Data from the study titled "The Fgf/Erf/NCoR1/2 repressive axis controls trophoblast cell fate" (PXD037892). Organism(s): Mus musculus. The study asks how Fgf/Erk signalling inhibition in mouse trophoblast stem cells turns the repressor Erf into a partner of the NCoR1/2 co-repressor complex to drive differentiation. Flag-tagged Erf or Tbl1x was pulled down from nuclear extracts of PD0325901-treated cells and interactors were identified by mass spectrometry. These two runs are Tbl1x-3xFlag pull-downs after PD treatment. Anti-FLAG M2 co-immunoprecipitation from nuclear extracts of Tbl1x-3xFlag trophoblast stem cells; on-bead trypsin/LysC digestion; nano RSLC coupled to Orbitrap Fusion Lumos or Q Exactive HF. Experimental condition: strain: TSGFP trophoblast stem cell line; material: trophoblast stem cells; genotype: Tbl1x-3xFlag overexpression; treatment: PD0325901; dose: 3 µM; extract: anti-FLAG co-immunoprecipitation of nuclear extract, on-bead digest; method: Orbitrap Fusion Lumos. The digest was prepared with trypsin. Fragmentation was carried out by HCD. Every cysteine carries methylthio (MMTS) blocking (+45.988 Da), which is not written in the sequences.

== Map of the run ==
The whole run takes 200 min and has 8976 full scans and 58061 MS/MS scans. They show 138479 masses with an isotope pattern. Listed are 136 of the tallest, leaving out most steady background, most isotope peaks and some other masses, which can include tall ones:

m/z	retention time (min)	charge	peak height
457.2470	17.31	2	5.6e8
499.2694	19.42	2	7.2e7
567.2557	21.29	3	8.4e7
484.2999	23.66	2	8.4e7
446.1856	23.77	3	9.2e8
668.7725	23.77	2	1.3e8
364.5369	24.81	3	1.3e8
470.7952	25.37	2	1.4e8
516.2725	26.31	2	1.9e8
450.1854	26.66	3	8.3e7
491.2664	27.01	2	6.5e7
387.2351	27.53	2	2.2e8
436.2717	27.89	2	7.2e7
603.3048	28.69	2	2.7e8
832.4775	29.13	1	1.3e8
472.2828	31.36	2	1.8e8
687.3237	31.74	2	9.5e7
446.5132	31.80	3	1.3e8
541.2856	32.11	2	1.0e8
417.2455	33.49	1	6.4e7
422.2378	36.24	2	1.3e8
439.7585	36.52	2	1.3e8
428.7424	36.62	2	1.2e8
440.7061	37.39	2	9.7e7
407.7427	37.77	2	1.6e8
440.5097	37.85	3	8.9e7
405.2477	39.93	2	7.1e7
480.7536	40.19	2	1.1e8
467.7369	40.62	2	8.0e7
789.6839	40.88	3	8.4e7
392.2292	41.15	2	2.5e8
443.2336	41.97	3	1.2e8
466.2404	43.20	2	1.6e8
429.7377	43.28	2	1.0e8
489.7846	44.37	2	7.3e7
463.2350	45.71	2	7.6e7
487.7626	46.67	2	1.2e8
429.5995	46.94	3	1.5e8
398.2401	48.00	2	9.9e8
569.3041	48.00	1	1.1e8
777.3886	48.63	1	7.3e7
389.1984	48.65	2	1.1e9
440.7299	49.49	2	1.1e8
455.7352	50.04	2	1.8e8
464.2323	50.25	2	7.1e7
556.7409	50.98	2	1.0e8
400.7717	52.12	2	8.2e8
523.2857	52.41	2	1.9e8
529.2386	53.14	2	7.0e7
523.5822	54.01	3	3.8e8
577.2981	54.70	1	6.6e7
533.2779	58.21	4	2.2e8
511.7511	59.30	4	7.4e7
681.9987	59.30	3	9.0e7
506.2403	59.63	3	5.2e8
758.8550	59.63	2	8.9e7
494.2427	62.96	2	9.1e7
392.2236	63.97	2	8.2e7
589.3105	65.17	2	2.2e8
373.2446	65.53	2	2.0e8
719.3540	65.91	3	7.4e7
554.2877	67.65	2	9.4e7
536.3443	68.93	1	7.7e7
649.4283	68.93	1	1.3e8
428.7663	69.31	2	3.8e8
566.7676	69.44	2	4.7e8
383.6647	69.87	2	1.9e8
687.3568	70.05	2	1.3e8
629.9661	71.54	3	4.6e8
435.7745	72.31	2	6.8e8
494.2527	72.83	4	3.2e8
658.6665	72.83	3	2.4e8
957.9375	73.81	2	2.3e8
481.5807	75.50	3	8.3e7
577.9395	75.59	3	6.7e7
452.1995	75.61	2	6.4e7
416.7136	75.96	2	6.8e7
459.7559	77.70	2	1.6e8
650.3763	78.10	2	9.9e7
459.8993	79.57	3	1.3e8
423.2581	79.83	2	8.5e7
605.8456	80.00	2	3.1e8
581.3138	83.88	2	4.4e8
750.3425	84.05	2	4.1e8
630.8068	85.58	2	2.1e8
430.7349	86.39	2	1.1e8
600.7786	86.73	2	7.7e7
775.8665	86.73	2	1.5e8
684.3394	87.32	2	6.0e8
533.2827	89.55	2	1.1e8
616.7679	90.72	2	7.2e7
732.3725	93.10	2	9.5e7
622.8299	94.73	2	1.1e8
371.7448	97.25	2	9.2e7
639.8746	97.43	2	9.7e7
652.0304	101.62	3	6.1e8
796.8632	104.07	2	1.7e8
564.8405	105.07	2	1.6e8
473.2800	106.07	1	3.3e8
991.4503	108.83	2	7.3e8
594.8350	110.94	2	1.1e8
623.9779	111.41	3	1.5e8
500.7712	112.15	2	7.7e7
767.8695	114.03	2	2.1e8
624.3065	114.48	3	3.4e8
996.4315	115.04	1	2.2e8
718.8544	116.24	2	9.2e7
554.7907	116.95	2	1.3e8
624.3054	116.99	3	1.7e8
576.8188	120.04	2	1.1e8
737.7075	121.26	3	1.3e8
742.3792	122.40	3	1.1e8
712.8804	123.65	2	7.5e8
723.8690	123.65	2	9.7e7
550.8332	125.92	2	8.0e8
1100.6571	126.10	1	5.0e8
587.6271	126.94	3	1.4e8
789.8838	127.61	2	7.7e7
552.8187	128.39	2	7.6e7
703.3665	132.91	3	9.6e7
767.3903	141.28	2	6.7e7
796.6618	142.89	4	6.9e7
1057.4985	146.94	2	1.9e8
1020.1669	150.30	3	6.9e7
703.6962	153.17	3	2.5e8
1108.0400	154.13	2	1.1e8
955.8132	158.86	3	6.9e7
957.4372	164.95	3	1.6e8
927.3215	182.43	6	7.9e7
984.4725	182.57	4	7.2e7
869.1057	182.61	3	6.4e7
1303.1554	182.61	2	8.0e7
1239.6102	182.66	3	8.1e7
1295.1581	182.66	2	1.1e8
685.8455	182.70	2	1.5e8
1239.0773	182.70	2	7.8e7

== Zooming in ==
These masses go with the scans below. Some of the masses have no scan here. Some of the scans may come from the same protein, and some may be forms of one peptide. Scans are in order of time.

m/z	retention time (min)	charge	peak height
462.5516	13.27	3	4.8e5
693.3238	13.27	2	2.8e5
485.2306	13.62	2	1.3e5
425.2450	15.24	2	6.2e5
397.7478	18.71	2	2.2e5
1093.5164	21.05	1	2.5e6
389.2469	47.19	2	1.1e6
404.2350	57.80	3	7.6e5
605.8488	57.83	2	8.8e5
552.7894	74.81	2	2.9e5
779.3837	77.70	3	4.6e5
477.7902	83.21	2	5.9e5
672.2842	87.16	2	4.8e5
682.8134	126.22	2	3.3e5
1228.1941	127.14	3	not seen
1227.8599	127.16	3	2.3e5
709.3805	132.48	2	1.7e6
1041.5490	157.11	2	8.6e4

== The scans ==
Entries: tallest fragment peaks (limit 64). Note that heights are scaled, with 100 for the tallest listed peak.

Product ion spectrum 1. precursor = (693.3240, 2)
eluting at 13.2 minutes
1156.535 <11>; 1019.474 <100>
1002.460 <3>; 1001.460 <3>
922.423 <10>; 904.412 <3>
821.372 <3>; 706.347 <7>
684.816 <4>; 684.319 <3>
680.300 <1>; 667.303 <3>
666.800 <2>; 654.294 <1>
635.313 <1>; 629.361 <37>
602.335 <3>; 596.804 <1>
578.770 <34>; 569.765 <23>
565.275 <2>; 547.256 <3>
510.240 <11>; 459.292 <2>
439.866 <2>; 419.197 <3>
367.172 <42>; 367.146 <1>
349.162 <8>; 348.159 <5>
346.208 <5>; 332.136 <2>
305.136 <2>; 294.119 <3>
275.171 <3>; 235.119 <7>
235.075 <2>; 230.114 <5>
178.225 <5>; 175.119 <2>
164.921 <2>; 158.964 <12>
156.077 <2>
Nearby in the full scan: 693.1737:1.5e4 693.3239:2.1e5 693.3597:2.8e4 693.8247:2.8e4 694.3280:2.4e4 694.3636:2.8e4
Interpreted peaks: 175.12 -> y(1) | 635.31 -> y(6) | 706.35 -> y(7) | 821.37 -> y(8) | 922.42 -> y(9) | 1019.47 -> y(10) | 510.24 -> y(10)^2+ | 1156.54 -> y(11) | 578.77 -> y(11)^2+ | 230.11 -> b(2) | 367.17 -> b(3) | 565.28 -> b(5) | 680.30 -> b(6) | 904.41 -> y(9)-H2O | 1001.46 -> y(10)-H2O | 569.77 -> y(11)-H2O^2+ | 349.16 -> b(3)-H2O | 684.32 -> parent-H2O^2+ | 684.82 -> parent-NH3^2+ | 235.12 -> int. HP | 1002.46 -> y(10)-H2O isotope
First choice: TQHPTDANATSSR
Chance of being right: 0.99

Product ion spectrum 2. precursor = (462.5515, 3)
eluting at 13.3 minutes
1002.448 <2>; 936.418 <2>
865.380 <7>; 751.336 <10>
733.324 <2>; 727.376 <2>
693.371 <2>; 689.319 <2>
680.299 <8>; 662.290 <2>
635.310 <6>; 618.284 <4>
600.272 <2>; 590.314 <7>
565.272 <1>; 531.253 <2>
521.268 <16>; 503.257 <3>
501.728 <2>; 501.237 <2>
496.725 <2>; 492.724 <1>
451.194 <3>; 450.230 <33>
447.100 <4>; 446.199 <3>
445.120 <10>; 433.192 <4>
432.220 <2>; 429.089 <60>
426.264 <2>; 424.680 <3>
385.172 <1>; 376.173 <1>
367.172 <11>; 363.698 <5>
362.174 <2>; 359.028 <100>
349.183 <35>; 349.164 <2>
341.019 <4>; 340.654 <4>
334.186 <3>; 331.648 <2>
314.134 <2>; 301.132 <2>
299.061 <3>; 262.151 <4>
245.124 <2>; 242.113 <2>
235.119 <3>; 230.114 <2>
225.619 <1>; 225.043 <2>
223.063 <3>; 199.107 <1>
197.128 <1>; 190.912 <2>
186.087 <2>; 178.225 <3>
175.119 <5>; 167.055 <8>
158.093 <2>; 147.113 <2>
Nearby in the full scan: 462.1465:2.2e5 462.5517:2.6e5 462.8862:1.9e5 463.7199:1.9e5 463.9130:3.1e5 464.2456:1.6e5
Same neutral mass as scan 1, in a different charge state and at about the same time. The peaks in common include scan 1's b(2), b(3), b(5), b(6), y(1) and y(6).
Interpreted peaks: 175.12 -> y(1) | 262.15 -> y(2) | 349.18 -> y(3) | 450.23 -> y(4) | 225.62 -> y(4)^2+ | 521.27 -> y(5) | 635.31 -> y(6) | 230.11 -> b(2) | 367.17 -> b(3) | 565.27 -> b(5) | 680.30 -> b(6) | 340.65 -> b(6)^2+ | 751.34 -> b(7) | 376.17 -> b(7)^2+ | 865.38 -> b(8) | 433.19 -> b(8)^2+ | 936.42 -> b(9) | 158.09 -> y(1)-NH3 | 245.12 -> y(2)-NH3 | 432.22 -> y(4)-H2O | 503.26 -> y(5)-H2O | 618.28 -> y(6)-NH3 | 689.32 -> y(7)-NH3 | 1002.45 -> y(10)-NH3 | 501.24 -> y(10)-H2O^2+ | 501.73 -> y(10)-NH3^2+ | 349.16 -> b(3)-H2O | 662.29 -> b(6)-H2O | 331.65 -> b(6)-H2O^2+ | 733.32 -> b(7)-H2O | 424.68 -> b(8)-NH3^2+ | 186.09 -> int. AN | 199.11 -> int. PT | 235.12 -> int. HP | 314.13 -> int. PTD | 385.17 -> int. PTDA | 451.19 -> int. HPTD
First choice: TQHPTDANATSSR
Chance of being right: 0.99

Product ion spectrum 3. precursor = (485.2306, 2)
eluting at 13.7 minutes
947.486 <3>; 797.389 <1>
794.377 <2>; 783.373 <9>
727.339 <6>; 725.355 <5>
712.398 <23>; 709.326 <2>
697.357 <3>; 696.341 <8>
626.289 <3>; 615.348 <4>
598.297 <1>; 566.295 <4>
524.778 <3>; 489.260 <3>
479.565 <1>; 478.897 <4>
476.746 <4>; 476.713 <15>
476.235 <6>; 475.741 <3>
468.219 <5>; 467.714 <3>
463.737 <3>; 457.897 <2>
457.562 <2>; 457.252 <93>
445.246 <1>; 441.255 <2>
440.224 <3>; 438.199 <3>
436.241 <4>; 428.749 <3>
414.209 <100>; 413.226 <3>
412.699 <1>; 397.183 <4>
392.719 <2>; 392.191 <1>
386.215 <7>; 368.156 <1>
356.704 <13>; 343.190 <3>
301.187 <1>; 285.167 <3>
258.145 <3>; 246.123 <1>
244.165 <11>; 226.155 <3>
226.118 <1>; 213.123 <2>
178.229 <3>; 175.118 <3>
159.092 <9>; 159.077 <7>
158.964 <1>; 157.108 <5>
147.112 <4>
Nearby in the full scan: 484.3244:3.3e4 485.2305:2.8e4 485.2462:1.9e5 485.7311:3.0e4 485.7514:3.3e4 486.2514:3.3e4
Interpreted peaks: 147.11 -> y(1) | 244.17 -> y(2) | 301.19 -> y(3) | 696.34 -> y(7) | 783.37 -> y(8) | 392.19 -> y(8)^2+ | 226.16 -> y(2)-H2O | 246.12 -> a(2) | 476.71 -> parent-NH3^2+ | 159.09 -> immonium W
First choice: WSGSHNGPK
Chance of being right: 0.90

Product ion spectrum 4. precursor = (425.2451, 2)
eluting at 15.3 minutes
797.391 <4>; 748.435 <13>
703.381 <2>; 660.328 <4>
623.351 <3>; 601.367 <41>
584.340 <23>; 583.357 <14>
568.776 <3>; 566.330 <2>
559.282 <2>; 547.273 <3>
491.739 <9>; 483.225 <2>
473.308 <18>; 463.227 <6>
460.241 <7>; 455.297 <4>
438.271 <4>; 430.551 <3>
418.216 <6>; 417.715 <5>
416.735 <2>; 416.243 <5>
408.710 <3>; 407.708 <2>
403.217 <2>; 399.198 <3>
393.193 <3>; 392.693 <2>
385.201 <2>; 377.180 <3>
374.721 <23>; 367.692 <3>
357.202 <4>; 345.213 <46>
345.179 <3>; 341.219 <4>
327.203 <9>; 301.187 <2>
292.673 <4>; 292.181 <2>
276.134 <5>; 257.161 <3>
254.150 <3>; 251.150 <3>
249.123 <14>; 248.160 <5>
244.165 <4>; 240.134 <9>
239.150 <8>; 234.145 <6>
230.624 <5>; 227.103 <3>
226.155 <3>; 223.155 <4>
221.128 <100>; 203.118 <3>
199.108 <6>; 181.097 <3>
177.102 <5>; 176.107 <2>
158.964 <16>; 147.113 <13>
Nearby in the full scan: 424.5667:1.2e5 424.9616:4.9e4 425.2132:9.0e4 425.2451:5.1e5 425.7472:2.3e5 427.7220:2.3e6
Interpreted peaks: 147.11 -> y(1) | 248.16 -> y(2) | 345.21 -> y(3) | 473.31 -> y(4) | 601.37 -> y(5) | 301.19 -> y(5)^2+ | 748.44 -> y(6) | 374.72 -> y(6)^2+ | 249.12 -> b(2) | 377.18 -> b(3) | 703.38 -> b(6) | 327.20 -> y(3)-H2O | 455.30 -> y(4)-H2O | 583.36 -> y(5)-H2O | 584.34 -> y(5)-NH3 | 292.18 -> y(5)-H2O^2+ | 292.67 -> y(5)-NH3^2+ | 221.13 -> a(2) | 416.24 -> parent-H2O^2+ | 416.74 -> parent-NH3^2+ | 181.10 -> int. PT-H2O | 199.11 -> int. PT | 226.16 -> int. KP | 257.16 -> int. QK | 276.13 -> int. FQ
First choice: TFQKPTK
Chance of being right: 0.99

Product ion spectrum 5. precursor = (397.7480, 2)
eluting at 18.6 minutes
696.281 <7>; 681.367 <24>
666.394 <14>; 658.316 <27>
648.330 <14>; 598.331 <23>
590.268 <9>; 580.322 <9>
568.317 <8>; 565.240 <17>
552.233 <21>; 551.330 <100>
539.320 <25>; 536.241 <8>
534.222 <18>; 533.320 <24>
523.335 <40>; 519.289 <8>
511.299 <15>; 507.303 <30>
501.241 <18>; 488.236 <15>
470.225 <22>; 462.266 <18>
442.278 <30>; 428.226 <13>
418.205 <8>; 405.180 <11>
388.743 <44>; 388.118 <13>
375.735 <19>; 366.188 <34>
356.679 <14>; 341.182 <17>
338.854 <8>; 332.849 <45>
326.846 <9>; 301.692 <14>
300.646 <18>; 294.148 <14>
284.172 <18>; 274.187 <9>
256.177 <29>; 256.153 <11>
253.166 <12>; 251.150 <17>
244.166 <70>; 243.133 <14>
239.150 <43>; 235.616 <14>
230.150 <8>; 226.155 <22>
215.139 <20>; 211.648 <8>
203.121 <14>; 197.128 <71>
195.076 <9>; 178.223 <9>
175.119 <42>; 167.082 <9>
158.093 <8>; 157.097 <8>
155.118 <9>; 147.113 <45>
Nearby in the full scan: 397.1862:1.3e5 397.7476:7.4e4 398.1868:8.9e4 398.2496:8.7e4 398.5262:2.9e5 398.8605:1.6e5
Interpreted peaks: 147.11 -> y(1) | 244.17 -> y(2) | 539.32 -> y(5) | 256.18 -> b(2) | 551.33 -> b(5) | 226.16 -> y(2)-H2O | 239.15 -> b(2)-NH3 | 533.32 -> b(5)-H2O | 523.34 -> a(5) | 388.74 -> parent-H2O^2+
First choice: VRPPTPK
Chance of being right: 0.70

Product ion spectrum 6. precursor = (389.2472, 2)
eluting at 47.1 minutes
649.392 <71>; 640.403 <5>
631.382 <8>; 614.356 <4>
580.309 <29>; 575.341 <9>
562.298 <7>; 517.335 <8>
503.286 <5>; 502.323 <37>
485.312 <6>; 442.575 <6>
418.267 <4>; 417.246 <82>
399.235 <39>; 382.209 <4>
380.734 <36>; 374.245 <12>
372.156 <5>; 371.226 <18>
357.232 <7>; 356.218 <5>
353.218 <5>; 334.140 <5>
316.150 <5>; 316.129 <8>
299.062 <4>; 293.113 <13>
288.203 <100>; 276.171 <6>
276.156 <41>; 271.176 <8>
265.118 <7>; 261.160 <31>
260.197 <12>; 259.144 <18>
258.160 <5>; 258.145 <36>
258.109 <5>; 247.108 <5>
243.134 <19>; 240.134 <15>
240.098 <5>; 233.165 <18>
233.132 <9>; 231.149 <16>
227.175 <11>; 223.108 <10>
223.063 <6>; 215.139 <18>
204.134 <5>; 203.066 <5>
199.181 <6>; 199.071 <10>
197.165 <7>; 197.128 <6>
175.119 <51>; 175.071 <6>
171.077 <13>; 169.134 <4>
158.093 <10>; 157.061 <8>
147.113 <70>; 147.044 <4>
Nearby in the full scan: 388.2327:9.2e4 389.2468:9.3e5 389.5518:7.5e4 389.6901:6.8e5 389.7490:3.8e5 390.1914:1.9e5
Interpreted peaks: none
First choice: unknown

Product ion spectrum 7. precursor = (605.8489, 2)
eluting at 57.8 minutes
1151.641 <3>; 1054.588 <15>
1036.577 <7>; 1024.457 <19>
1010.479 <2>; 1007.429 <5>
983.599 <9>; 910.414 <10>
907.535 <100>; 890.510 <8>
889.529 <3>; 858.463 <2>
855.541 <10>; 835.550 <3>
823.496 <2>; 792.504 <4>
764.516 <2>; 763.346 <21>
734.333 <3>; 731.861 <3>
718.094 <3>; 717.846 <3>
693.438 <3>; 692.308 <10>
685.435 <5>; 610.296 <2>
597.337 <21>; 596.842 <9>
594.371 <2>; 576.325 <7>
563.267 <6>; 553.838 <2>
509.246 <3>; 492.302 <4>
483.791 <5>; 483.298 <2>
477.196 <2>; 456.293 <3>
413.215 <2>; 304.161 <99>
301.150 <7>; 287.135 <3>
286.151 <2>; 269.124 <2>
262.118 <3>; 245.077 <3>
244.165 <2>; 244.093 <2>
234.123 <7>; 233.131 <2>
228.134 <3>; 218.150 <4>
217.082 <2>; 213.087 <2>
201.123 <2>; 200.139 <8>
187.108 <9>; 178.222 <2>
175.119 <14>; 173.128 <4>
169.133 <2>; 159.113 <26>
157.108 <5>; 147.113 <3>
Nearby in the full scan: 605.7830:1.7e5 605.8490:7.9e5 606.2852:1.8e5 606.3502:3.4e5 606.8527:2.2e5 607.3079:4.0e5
Interpreted peaks: 175.12 -> y(1) | 304.16 -> y(2) | 858.46 -> y(7) | 1054.59 -> y(9) | 594.37 -> b(5) | 693.44 -> b(6) | 792.50 -> b(7) | 907.54 -> b(8) | 1036.58 -> b(9) | 157.11 -> y(1)-H2O | 286.15 -> y(2)-H2O | 287.14 -> y(2)-NH3 | 889.53 -> b(8)-H2O | 890.51 -> b(8)-NH3 | 764.52 -> a(7) | 596.84 -> parent-H2O^2+ | 597.34 -> parent-NH3^2+ | 200.14 -> int. QV-CO | 217.08 -> int. DE-CO | 228.13 -> int. QV | 245.08 -> int. DE
First choice: RPVIQVVDER
Chance of being right: 0.99

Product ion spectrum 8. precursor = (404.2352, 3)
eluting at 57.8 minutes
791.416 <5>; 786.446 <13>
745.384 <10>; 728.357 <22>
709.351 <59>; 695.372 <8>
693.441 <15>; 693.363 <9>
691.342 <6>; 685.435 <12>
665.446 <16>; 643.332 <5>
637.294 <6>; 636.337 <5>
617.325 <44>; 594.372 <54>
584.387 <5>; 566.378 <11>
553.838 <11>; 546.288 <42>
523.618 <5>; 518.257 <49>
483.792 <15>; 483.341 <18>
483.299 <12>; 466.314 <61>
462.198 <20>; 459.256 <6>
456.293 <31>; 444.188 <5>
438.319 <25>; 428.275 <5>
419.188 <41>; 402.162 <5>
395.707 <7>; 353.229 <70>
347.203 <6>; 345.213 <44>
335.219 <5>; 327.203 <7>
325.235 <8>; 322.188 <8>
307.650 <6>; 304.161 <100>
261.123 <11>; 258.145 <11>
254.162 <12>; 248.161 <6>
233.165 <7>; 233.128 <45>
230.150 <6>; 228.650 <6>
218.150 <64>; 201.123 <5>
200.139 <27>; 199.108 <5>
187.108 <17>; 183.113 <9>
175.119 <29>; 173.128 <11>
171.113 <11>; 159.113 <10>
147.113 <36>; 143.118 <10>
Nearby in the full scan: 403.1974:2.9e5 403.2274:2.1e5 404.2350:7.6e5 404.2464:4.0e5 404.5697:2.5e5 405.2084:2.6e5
Same neutral mass as scan 7, in a different charge state and at about the same time. Recurring here: that scan's b(5), b(6), y(1) and y(2).
Interpreted peaks: 175.12 -> y(1) | 304.16 -> y(2) | 419.19 -> y(3) | 518.26 -> y(4) | 617.33 -> y(5) | 745.38 -> y(6) | 254.16 -> b(2) | 353.23 -> b(3) | 466.31 -> b(4) | 594.37 -> b(5) | 693.44 -> b(6) | 402.16 -> y(3)-NH3 | 728.36 -> y(6)-NH3 | 335.22 -> b(3)-H2O | 325.24 -> a(3) | 438.32 -> a(4) | 566.38 -> a(5) | 665.45 -> a(6) | 327.20 -> int. QVV
First choice: RPVIQVVDER
Chance of being right: 0.99

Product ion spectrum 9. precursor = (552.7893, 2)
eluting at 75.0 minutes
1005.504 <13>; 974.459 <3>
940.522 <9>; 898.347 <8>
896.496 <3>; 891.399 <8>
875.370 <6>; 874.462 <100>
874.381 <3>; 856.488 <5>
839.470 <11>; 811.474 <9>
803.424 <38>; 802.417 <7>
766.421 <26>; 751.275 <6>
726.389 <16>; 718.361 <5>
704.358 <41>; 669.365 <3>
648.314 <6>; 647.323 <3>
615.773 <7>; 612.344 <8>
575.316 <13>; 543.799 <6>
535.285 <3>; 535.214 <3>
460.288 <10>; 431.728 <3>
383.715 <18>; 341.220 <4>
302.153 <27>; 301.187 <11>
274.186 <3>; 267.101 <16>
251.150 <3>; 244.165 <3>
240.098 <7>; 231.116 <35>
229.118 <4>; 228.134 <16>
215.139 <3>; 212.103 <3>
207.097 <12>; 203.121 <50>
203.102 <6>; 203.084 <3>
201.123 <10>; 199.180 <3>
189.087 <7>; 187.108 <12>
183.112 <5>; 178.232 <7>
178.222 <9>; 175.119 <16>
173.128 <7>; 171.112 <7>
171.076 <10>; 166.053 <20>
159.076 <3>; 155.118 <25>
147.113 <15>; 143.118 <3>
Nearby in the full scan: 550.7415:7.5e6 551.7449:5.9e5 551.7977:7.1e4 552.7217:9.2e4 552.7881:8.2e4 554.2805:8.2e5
Interpreted peaks: 175.12 -> y(1) | 274.19 -> y(2) | 460.29 -> y(4) | 575.32 -> y(5) | 704.36 -> y(6) | 803.42 -> y(7) | 874.46 -> y(8) | 1005.50 -> y(9) | 231.12 -> b(2) | 302.15 -> b(3) | 203.12 -> a(2) | 143.12 -> int. AV-CO | 171.11 -> int. AV | 187.11 -> int. SV | 201.12 -> int. VE-CO | 203.08 -> int. MA | 229.12 -> int. VE
First choice: VMAVEDSVVR
Chance of being right: 0.99

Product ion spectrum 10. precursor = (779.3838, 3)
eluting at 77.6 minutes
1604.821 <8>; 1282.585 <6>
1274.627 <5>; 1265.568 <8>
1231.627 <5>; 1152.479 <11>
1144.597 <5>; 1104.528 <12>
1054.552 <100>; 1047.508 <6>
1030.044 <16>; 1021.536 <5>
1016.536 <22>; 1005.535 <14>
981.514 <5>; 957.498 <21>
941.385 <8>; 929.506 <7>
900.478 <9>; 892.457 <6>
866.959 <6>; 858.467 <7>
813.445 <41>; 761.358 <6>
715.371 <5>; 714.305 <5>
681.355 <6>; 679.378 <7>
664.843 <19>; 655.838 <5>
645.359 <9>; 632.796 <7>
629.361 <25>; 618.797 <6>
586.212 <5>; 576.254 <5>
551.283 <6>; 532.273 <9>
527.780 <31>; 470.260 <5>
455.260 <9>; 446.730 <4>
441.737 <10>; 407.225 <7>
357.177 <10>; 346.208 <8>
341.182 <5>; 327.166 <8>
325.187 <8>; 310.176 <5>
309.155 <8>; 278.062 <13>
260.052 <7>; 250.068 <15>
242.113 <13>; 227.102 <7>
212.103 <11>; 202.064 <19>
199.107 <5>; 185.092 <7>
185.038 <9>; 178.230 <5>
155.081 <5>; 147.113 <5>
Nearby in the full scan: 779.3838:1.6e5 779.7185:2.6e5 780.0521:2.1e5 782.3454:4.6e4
Interpreted peaks: 147.11 -> y(1) | 346.21 -> y(3) | 629.36 -> y(6) | 813.45 -> y(8) | 407.23 -> y(8)^2+ | 900.48 -> y(9) | 957.50 -> y(10) | 1054.55 -> y(11) | 527.78 -> y(11)^2+ | 1604.82 -> y(16) | 866.96 -> y(17)^2+ | 981.51 -> y(19)^2+ | 1030.04 -> y(20)^2+ | 278.06 -> b(2) | 1282.59 -> b(11) | 441.74 -> y(9)-H2O^2+ | 681.36 -> y(14)-NH3^2+ | 1021.54 -> y(20)-NH3^2+ | 260.05 -> b(2)-H2O | 586.21 -> b(5)-H2O | 714.31 -> b(6)-H2O | 941.39 -> b(8)-NH3 | 1152.48 -> b(10)-NH3 | 576.25 -> b(10)-H2O^2+ | 1265.57 -> b(11)-NH3 | 632.80 -> b(11)-H2O^2+ | 250.07 -> a(2) | 155.08 -> int. PG | 185.09 -> int. SP | 199.11 -> int. PT | 212.10 -> int. PN | 227.10 -> int. PE | 242.11 -> int. PGS | 309.16 -> int. PTQ-H2O | 325.19 -> int. PNL | 327.17 -> int. PTQ | 455.26 -> int. PTQK | 551.28 -> int. PEPNL
First choice: QCPTQKPEPNLPGSPSPSVQAK
Chance of being right: 0.99

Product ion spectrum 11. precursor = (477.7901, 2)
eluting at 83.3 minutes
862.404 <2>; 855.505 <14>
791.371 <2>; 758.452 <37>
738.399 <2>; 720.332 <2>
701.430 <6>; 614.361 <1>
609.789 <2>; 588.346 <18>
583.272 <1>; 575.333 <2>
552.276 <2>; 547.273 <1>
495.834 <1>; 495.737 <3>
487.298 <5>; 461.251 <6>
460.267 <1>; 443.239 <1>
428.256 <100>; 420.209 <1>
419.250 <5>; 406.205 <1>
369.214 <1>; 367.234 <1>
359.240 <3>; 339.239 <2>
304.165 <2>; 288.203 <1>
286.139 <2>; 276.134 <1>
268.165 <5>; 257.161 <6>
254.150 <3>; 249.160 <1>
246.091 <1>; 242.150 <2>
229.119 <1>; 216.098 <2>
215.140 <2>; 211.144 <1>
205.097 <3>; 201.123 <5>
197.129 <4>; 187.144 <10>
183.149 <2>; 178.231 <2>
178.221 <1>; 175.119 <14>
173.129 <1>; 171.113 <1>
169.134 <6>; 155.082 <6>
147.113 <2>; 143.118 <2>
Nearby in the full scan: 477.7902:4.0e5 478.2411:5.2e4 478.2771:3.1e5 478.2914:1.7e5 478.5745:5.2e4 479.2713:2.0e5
Interpreted peaks: 175.12 -> y(1) | 288.20 -> y(2) | 359.24 -> y(3) | 487.30 -> y(4) | 588.35 -> y(5) | 701.43 -> y(6) | 758.45 -> y(7) | 855.51 -> y(8) | 428.26 -> y(8)^2+ | 197.13 -> b(2) | 254.15 -> b(3) | 367.23 -> b(4) | 419.25 -> y(8)-H2O^2+ | 169.13 -> a(2) | 339.24 -> a(4) | 143.12 -> int. GL-CO | 155.08 -> int. PG | 171.11 -> int. GL | 187.14 -> int. LT-CO | 215.14 -> int. LT | 268.17 -> int. PGL | 369.21 -> int. PGLT
First choice: VPGLTQALR
Chance of being right: 0.99

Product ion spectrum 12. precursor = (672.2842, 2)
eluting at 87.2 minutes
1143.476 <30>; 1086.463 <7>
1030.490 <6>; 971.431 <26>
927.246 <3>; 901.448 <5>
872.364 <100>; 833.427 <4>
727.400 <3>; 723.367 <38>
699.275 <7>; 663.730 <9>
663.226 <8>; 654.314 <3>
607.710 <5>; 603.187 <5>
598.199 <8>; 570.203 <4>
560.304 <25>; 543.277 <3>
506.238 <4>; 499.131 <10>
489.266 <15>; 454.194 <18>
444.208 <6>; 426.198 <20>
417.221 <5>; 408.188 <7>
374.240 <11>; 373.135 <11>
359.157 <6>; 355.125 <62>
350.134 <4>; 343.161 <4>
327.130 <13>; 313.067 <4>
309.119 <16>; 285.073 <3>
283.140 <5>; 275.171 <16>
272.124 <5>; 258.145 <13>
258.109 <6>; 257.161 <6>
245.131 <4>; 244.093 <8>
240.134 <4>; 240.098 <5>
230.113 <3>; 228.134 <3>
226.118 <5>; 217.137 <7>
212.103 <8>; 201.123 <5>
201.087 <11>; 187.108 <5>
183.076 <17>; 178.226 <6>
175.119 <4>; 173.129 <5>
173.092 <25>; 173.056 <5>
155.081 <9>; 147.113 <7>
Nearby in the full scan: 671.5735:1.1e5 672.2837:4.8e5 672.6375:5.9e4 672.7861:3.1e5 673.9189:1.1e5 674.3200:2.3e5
Interpreted peaks: 147.11 -> y(1) | 275.17 -> y(2) | 374.24 -> y(3) | 489.27 -> y(4) | 560.30 -> y(5) | 723.37 -> y(6) | 872.36 -> y(7) | 971.43 -> y(8) | 1086.46 -> y(9) | 1143.48 -> y(10) | 201.09 -> b(2) | 258.11 -> b(3) | 373.14 -> b(4) | 257.16 -> y(2)-H2O | 258.15 -> y(2)-NH3 | 543.28 -> y(5)-NH3 | 183.08 -> b(2)-H2O | 240.10 -> b(3)-H2O | 355.13 -> b(4)-H2O | 454.19 -> b(5)-H2O | 603.19 -> b(6)-H2O | 173.09 -> a(2) | 230.11 -> a(3) | 173.06 -> int. GD | 228.13 -> int. VQ | 244.09 -> int. AGD | 272.12 -> int. GDV | 285.07 -> int. CY-CO | 313.07 -> int. CY | 343.16 -> int. DVQ | 350.13 -> int. YAD | 499.13 -> int. CYAD
First choice: EAGDVCYADVQK
Chance of being right: 0.99

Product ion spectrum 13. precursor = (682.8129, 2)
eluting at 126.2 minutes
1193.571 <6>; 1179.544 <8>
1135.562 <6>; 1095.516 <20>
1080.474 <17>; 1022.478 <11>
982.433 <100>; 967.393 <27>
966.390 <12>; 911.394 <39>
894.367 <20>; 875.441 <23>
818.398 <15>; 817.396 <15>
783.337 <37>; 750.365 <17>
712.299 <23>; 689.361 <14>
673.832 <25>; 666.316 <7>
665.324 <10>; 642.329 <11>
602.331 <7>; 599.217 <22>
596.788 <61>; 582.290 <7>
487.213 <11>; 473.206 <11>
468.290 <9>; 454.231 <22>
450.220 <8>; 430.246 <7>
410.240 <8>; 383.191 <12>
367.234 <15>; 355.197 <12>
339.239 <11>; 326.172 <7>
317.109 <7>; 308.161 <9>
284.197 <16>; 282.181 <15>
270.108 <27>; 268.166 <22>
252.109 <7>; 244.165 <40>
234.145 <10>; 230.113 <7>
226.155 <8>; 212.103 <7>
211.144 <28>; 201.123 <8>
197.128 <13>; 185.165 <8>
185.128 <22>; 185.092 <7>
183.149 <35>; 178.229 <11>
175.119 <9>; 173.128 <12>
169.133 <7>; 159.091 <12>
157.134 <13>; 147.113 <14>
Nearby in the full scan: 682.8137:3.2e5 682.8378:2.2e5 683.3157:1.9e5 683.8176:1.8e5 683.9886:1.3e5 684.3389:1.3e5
Interpreted peaks: 147.11 -> y(1) | 234.15 -> y(2) | 450.22 -> y(4) | 599.22 -> y(5) | 712.30 -> y(6) | 783.34 -> y(7) | 911.39 -> y(8) | 982.43 -> y(9) | 1095.52 -> y(10) | 596.79 -> y(11)^2+ | 270.11 -> b(3) | 383.19 -> b(4) | 454.23 -> b(5) | 582.29 -> b(6) | 894.37 -> y(8)-NH3 | 355.20 -> a(4) | 282.18 -> int. PLA | 326.17 -> int. DPL | 410.24 -> int. PLAQ
First choice: GDPLAQALCSESK
Chance of being right: 0.99

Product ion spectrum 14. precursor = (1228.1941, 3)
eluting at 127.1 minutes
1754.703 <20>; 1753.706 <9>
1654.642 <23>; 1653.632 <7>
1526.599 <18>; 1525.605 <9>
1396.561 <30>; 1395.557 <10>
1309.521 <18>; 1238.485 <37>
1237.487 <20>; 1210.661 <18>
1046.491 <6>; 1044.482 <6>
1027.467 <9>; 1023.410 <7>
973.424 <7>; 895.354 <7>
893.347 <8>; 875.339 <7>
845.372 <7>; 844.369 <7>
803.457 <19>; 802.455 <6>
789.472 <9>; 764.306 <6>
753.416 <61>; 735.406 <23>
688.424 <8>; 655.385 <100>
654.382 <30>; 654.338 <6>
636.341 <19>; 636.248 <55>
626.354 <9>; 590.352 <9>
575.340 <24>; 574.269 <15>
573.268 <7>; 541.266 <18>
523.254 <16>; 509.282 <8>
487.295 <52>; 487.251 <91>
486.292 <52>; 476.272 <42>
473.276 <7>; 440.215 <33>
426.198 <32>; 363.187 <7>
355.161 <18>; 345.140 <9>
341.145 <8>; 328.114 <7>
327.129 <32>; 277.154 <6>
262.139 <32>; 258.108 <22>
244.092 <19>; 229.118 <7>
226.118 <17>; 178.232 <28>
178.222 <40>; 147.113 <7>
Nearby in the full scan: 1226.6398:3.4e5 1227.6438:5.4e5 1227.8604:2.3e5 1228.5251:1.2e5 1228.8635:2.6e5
Interpreted peaks: 147.11 -> y(1) | 262.14 -> y(2) | 487.25 -> y(4) | 636.25 -> y(5) | 764.31 -> y(6) | 893.35 -> y(7) | 1237.49 -> y(10) | 1395.56 -> y(12) | 1653.63 -> y(14) | 244.09 -> b(2) | 345.14 -> b(3) | 844.37 -> b(7) | 1044.48 -> b(9) | 875.34 -> y(7)-H2O | 327.13 -> b(3)-H2O | 328.11 -> b(3)-NH3 | 440.22 -> b(4)-H2O | 1027.47 -> b(9)-NH3 | 341.15 -> int. PQD | 845.37 -> b(7) isotope | 1238.49 -> y(10) isotope | 1396.56 -> y(12) isotope | 1654.64 -> y(14) isotope
First choice: NETLQEESLGSDAQGQEIVEESASEQEQCPQDK picked at isotope +1
Chance of being right: 0.90

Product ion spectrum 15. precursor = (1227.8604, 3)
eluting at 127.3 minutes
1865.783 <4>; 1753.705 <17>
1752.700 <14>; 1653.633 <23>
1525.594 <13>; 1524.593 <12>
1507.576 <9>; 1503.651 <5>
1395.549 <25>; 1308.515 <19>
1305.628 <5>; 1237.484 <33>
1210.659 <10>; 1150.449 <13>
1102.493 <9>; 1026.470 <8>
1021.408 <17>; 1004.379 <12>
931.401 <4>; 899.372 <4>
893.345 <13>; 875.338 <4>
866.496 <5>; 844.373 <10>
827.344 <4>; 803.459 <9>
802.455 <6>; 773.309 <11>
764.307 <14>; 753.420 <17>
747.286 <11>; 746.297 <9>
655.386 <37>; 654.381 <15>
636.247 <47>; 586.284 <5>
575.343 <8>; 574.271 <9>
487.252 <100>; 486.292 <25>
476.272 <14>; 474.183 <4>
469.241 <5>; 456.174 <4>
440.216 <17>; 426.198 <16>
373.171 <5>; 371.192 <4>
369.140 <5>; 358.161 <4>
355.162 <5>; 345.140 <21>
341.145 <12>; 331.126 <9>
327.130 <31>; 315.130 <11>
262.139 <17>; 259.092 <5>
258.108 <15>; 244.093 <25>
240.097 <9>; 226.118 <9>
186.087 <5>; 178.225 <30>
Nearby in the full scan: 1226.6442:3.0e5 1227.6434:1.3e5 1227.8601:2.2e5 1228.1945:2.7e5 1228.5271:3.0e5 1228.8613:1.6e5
Interpreted peaks: 262.14 -> y(2) | 487.25 -> y(4) | 636.25 -> y(5) | 764.31 -> y(6) | 893.35 -> y(7) | 1021.41 -> y(8) | 1150.45 -> y(9) | 1237.48 -> y(10) | 1308.52 -> y(11) | 1395.55 -> y(12) | 1524.59 -> y(13) | 1653.63 -> y(14) | 1752.70 -> y(15) | 1865.78 -> y(16) | 244.09 -> b(2) | 345.14 -> b(3) | 586.28 -> b(5) | 844.37 -> b(7) | 931.40 -> b(8) | 373.17 -> y(3)-NH3 | 469.24 -> y(4)-H2O | 746.30 -> y(6)-H2O | 747.29 -> y(6)-NH3 | 875.34 -> y(7)-H2O | 1004.38 -> y(8)-NH3 | 1507.58 -> y(13)-NH3 | 327.13 -> b(3)-H2O | 440.22 -> b(4)-H2O | 827.34 -> b(7)-NH3 | 1026.47 -> b(9)-H2O | 186.09 -> int. QG | 226.12 -> int. PQ | 240.10 -> int. QE-H2O | 258.11 -> int. QE | 259.09 -> int. EE | 315.13 -> int. DAQ | 331.13 -> int. GSDA | 341.15 -> int. PQD | 358.16 -> int. VEE | 371.19 -> int. LQE | 474.18 -> int. QEES | 1525.59 -> y(13) isotope | 1753.71 -> y(15) isotope
First choice: NETLQEESLGSDAQGQEIVEESASEQEQCPQDK
Chance of being right: 0.99

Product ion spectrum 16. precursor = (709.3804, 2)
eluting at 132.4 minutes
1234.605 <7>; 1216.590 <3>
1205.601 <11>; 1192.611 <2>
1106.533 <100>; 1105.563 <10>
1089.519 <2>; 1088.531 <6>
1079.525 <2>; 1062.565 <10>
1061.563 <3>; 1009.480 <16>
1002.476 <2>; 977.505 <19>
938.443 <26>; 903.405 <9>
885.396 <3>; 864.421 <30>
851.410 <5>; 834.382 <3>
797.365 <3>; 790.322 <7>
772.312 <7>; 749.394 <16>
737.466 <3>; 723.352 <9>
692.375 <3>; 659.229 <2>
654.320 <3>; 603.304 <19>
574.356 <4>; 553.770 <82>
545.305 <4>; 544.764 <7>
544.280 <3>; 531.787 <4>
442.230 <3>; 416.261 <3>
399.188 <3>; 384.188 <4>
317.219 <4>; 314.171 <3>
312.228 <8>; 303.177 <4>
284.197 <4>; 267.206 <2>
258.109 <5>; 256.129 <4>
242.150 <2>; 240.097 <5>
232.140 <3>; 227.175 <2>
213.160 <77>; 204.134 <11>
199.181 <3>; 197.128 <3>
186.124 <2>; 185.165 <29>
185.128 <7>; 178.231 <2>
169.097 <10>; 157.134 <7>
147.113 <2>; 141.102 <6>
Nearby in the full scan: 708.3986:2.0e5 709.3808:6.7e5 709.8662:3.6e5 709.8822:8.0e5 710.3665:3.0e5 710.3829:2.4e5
Interpreted peaks: 147.11 -> y(1) | 204.13 -> y(2) | 317.22 -> y(3) | 574.36 -> y(6) | 723.35 -> y(7) | 851.41 -> y(8) | 938.44 -> y(9) | 1009.48 -> y(10) | 1106.53 -> y(11) | 553.77 -> y(11)^2+ | 1205.60 -> y(12) | 603.30 -> y(12)^2+ | 213.16 -> b(2) | 312.23 -> b(3) | 186.12 -> y(2)-H2O | 834.38 -> y(8)-NH3 | 1088.53 -> y(11)-H2O | 544.76 -> y(11)-H2O^2+ | 185.17 -> a(2) | 141.10 -> int. PA-CO | 169.10 -> int. PA | 197.13 -> int. VP | 199.18 -> int. LI-CO | 227.18 -> int. LI | 256.13 -> int. PAS | 284.20 -> int. LIG | 384.19 -> int. PASQ
First choice: LVVPASQCGSLIGK
Chance of being right: 0.99

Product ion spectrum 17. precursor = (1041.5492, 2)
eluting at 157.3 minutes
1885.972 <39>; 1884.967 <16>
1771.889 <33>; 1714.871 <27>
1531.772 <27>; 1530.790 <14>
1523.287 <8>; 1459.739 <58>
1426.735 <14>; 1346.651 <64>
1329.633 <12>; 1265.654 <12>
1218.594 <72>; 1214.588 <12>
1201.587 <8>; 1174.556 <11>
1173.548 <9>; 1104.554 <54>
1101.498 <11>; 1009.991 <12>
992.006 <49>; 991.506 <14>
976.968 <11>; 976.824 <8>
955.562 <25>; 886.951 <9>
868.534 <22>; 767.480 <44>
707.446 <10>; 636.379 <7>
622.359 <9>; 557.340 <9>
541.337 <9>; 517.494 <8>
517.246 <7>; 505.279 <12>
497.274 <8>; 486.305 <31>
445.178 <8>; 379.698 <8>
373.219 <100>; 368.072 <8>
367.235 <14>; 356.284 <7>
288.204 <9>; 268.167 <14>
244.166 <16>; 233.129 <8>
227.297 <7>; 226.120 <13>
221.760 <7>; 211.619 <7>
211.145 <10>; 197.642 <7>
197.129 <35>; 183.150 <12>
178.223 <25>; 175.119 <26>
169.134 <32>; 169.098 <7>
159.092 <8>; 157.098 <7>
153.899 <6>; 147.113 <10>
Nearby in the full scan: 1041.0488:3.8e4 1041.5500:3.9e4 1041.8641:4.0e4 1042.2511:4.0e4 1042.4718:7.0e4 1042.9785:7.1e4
Interpreted peaks: 175.12 -> y(1) | 373.22 -> y(3) | 486.31 -> y(4) | 557.34 -> y(5) | 767.48 -> y(7) | 868.53 -> y(8) | 955.56 -> y(9) | 1104.55 -> y(10) | 1218.59 -> y(11) | 1346.65 -> y(12) | 1459.74 -> y(13) | 1530.79 -> y(14) | 1714.87 -> y(16) | 1771.89 -> y(17) | 1884.97 -> y(18) | 991.51 -> y(19)^2+ | 197.13 -> b(2) | 367.24 -> b(4) | 622.36 -> b(7) | 1201.59 -> y(11)-NH3 | 1329.63 -> y(12)-NH3 | 169.13 -> a(2) | 183.15 -> int. PL-CO | 211.15 -> int. PL | 268.17 -> int. PLG | 497.27 -> int. PSALQ | 992.01 -> y(19)^2+ isotope | 1885.97 -> y(18) isotope
First choice: VPLGPSALQNCSTPLALPTR picked at isotope +1
Chance of being right: 0.99

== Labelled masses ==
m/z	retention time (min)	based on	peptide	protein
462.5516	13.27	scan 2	TQHPTDANATSSR	Kif18b
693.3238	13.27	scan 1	TQHPTDANATSSR	Kif18b
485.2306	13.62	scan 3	WSGSHNGPK	Kif18b
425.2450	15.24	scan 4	TFQKPTK	Kif18b
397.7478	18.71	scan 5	VRPPTPK (uncertain)	Kif18b, if the peptide is right
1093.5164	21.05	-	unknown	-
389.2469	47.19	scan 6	unknown	-
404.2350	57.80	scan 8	RPVIQVVDER	Kif18b
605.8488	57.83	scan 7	RPVIQVVDER	Kif18b
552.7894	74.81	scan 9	VMAVEDSVVR	Kif18b
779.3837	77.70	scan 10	QCPTQKPEPNLPGSPSPSVQAK	Kif18b
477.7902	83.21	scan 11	VPGLTQALR	Kif18b
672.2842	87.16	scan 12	EAGDVCYADVQK	Srsf9
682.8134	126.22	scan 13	GDPLAQALCSESK	Kif18b
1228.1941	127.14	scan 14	NETLQEESLGSDAQGQEIVEESASEQEQCPQDK picked at isotope +1	Kif18b
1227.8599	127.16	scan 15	NETLQEESLGSDAQGQEIVEESASEQEQCPQDK	Kif18b
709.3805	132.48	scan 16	LVVPASQCGSLIGK	Pcbp2 (or a close relative)
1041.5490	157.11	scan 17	VPLGPSALQNCSTPLALPTR picked at isotope +1	Kif18b

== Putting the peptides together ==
- Scans 1, 2, 3, 4, 7, 8, 9, 10, 11, 13, 14, 15 and 17: 10 peptides of Kinesin-like protein KIF18B (Kif18b, Q6PFD6). These scans cover residues 2-11, 29-38, 56-64, 213-225, 240-248, 438-492, 567-579, 615-621 and 694-713 of its 834 residues. Scan 5 may belong here too.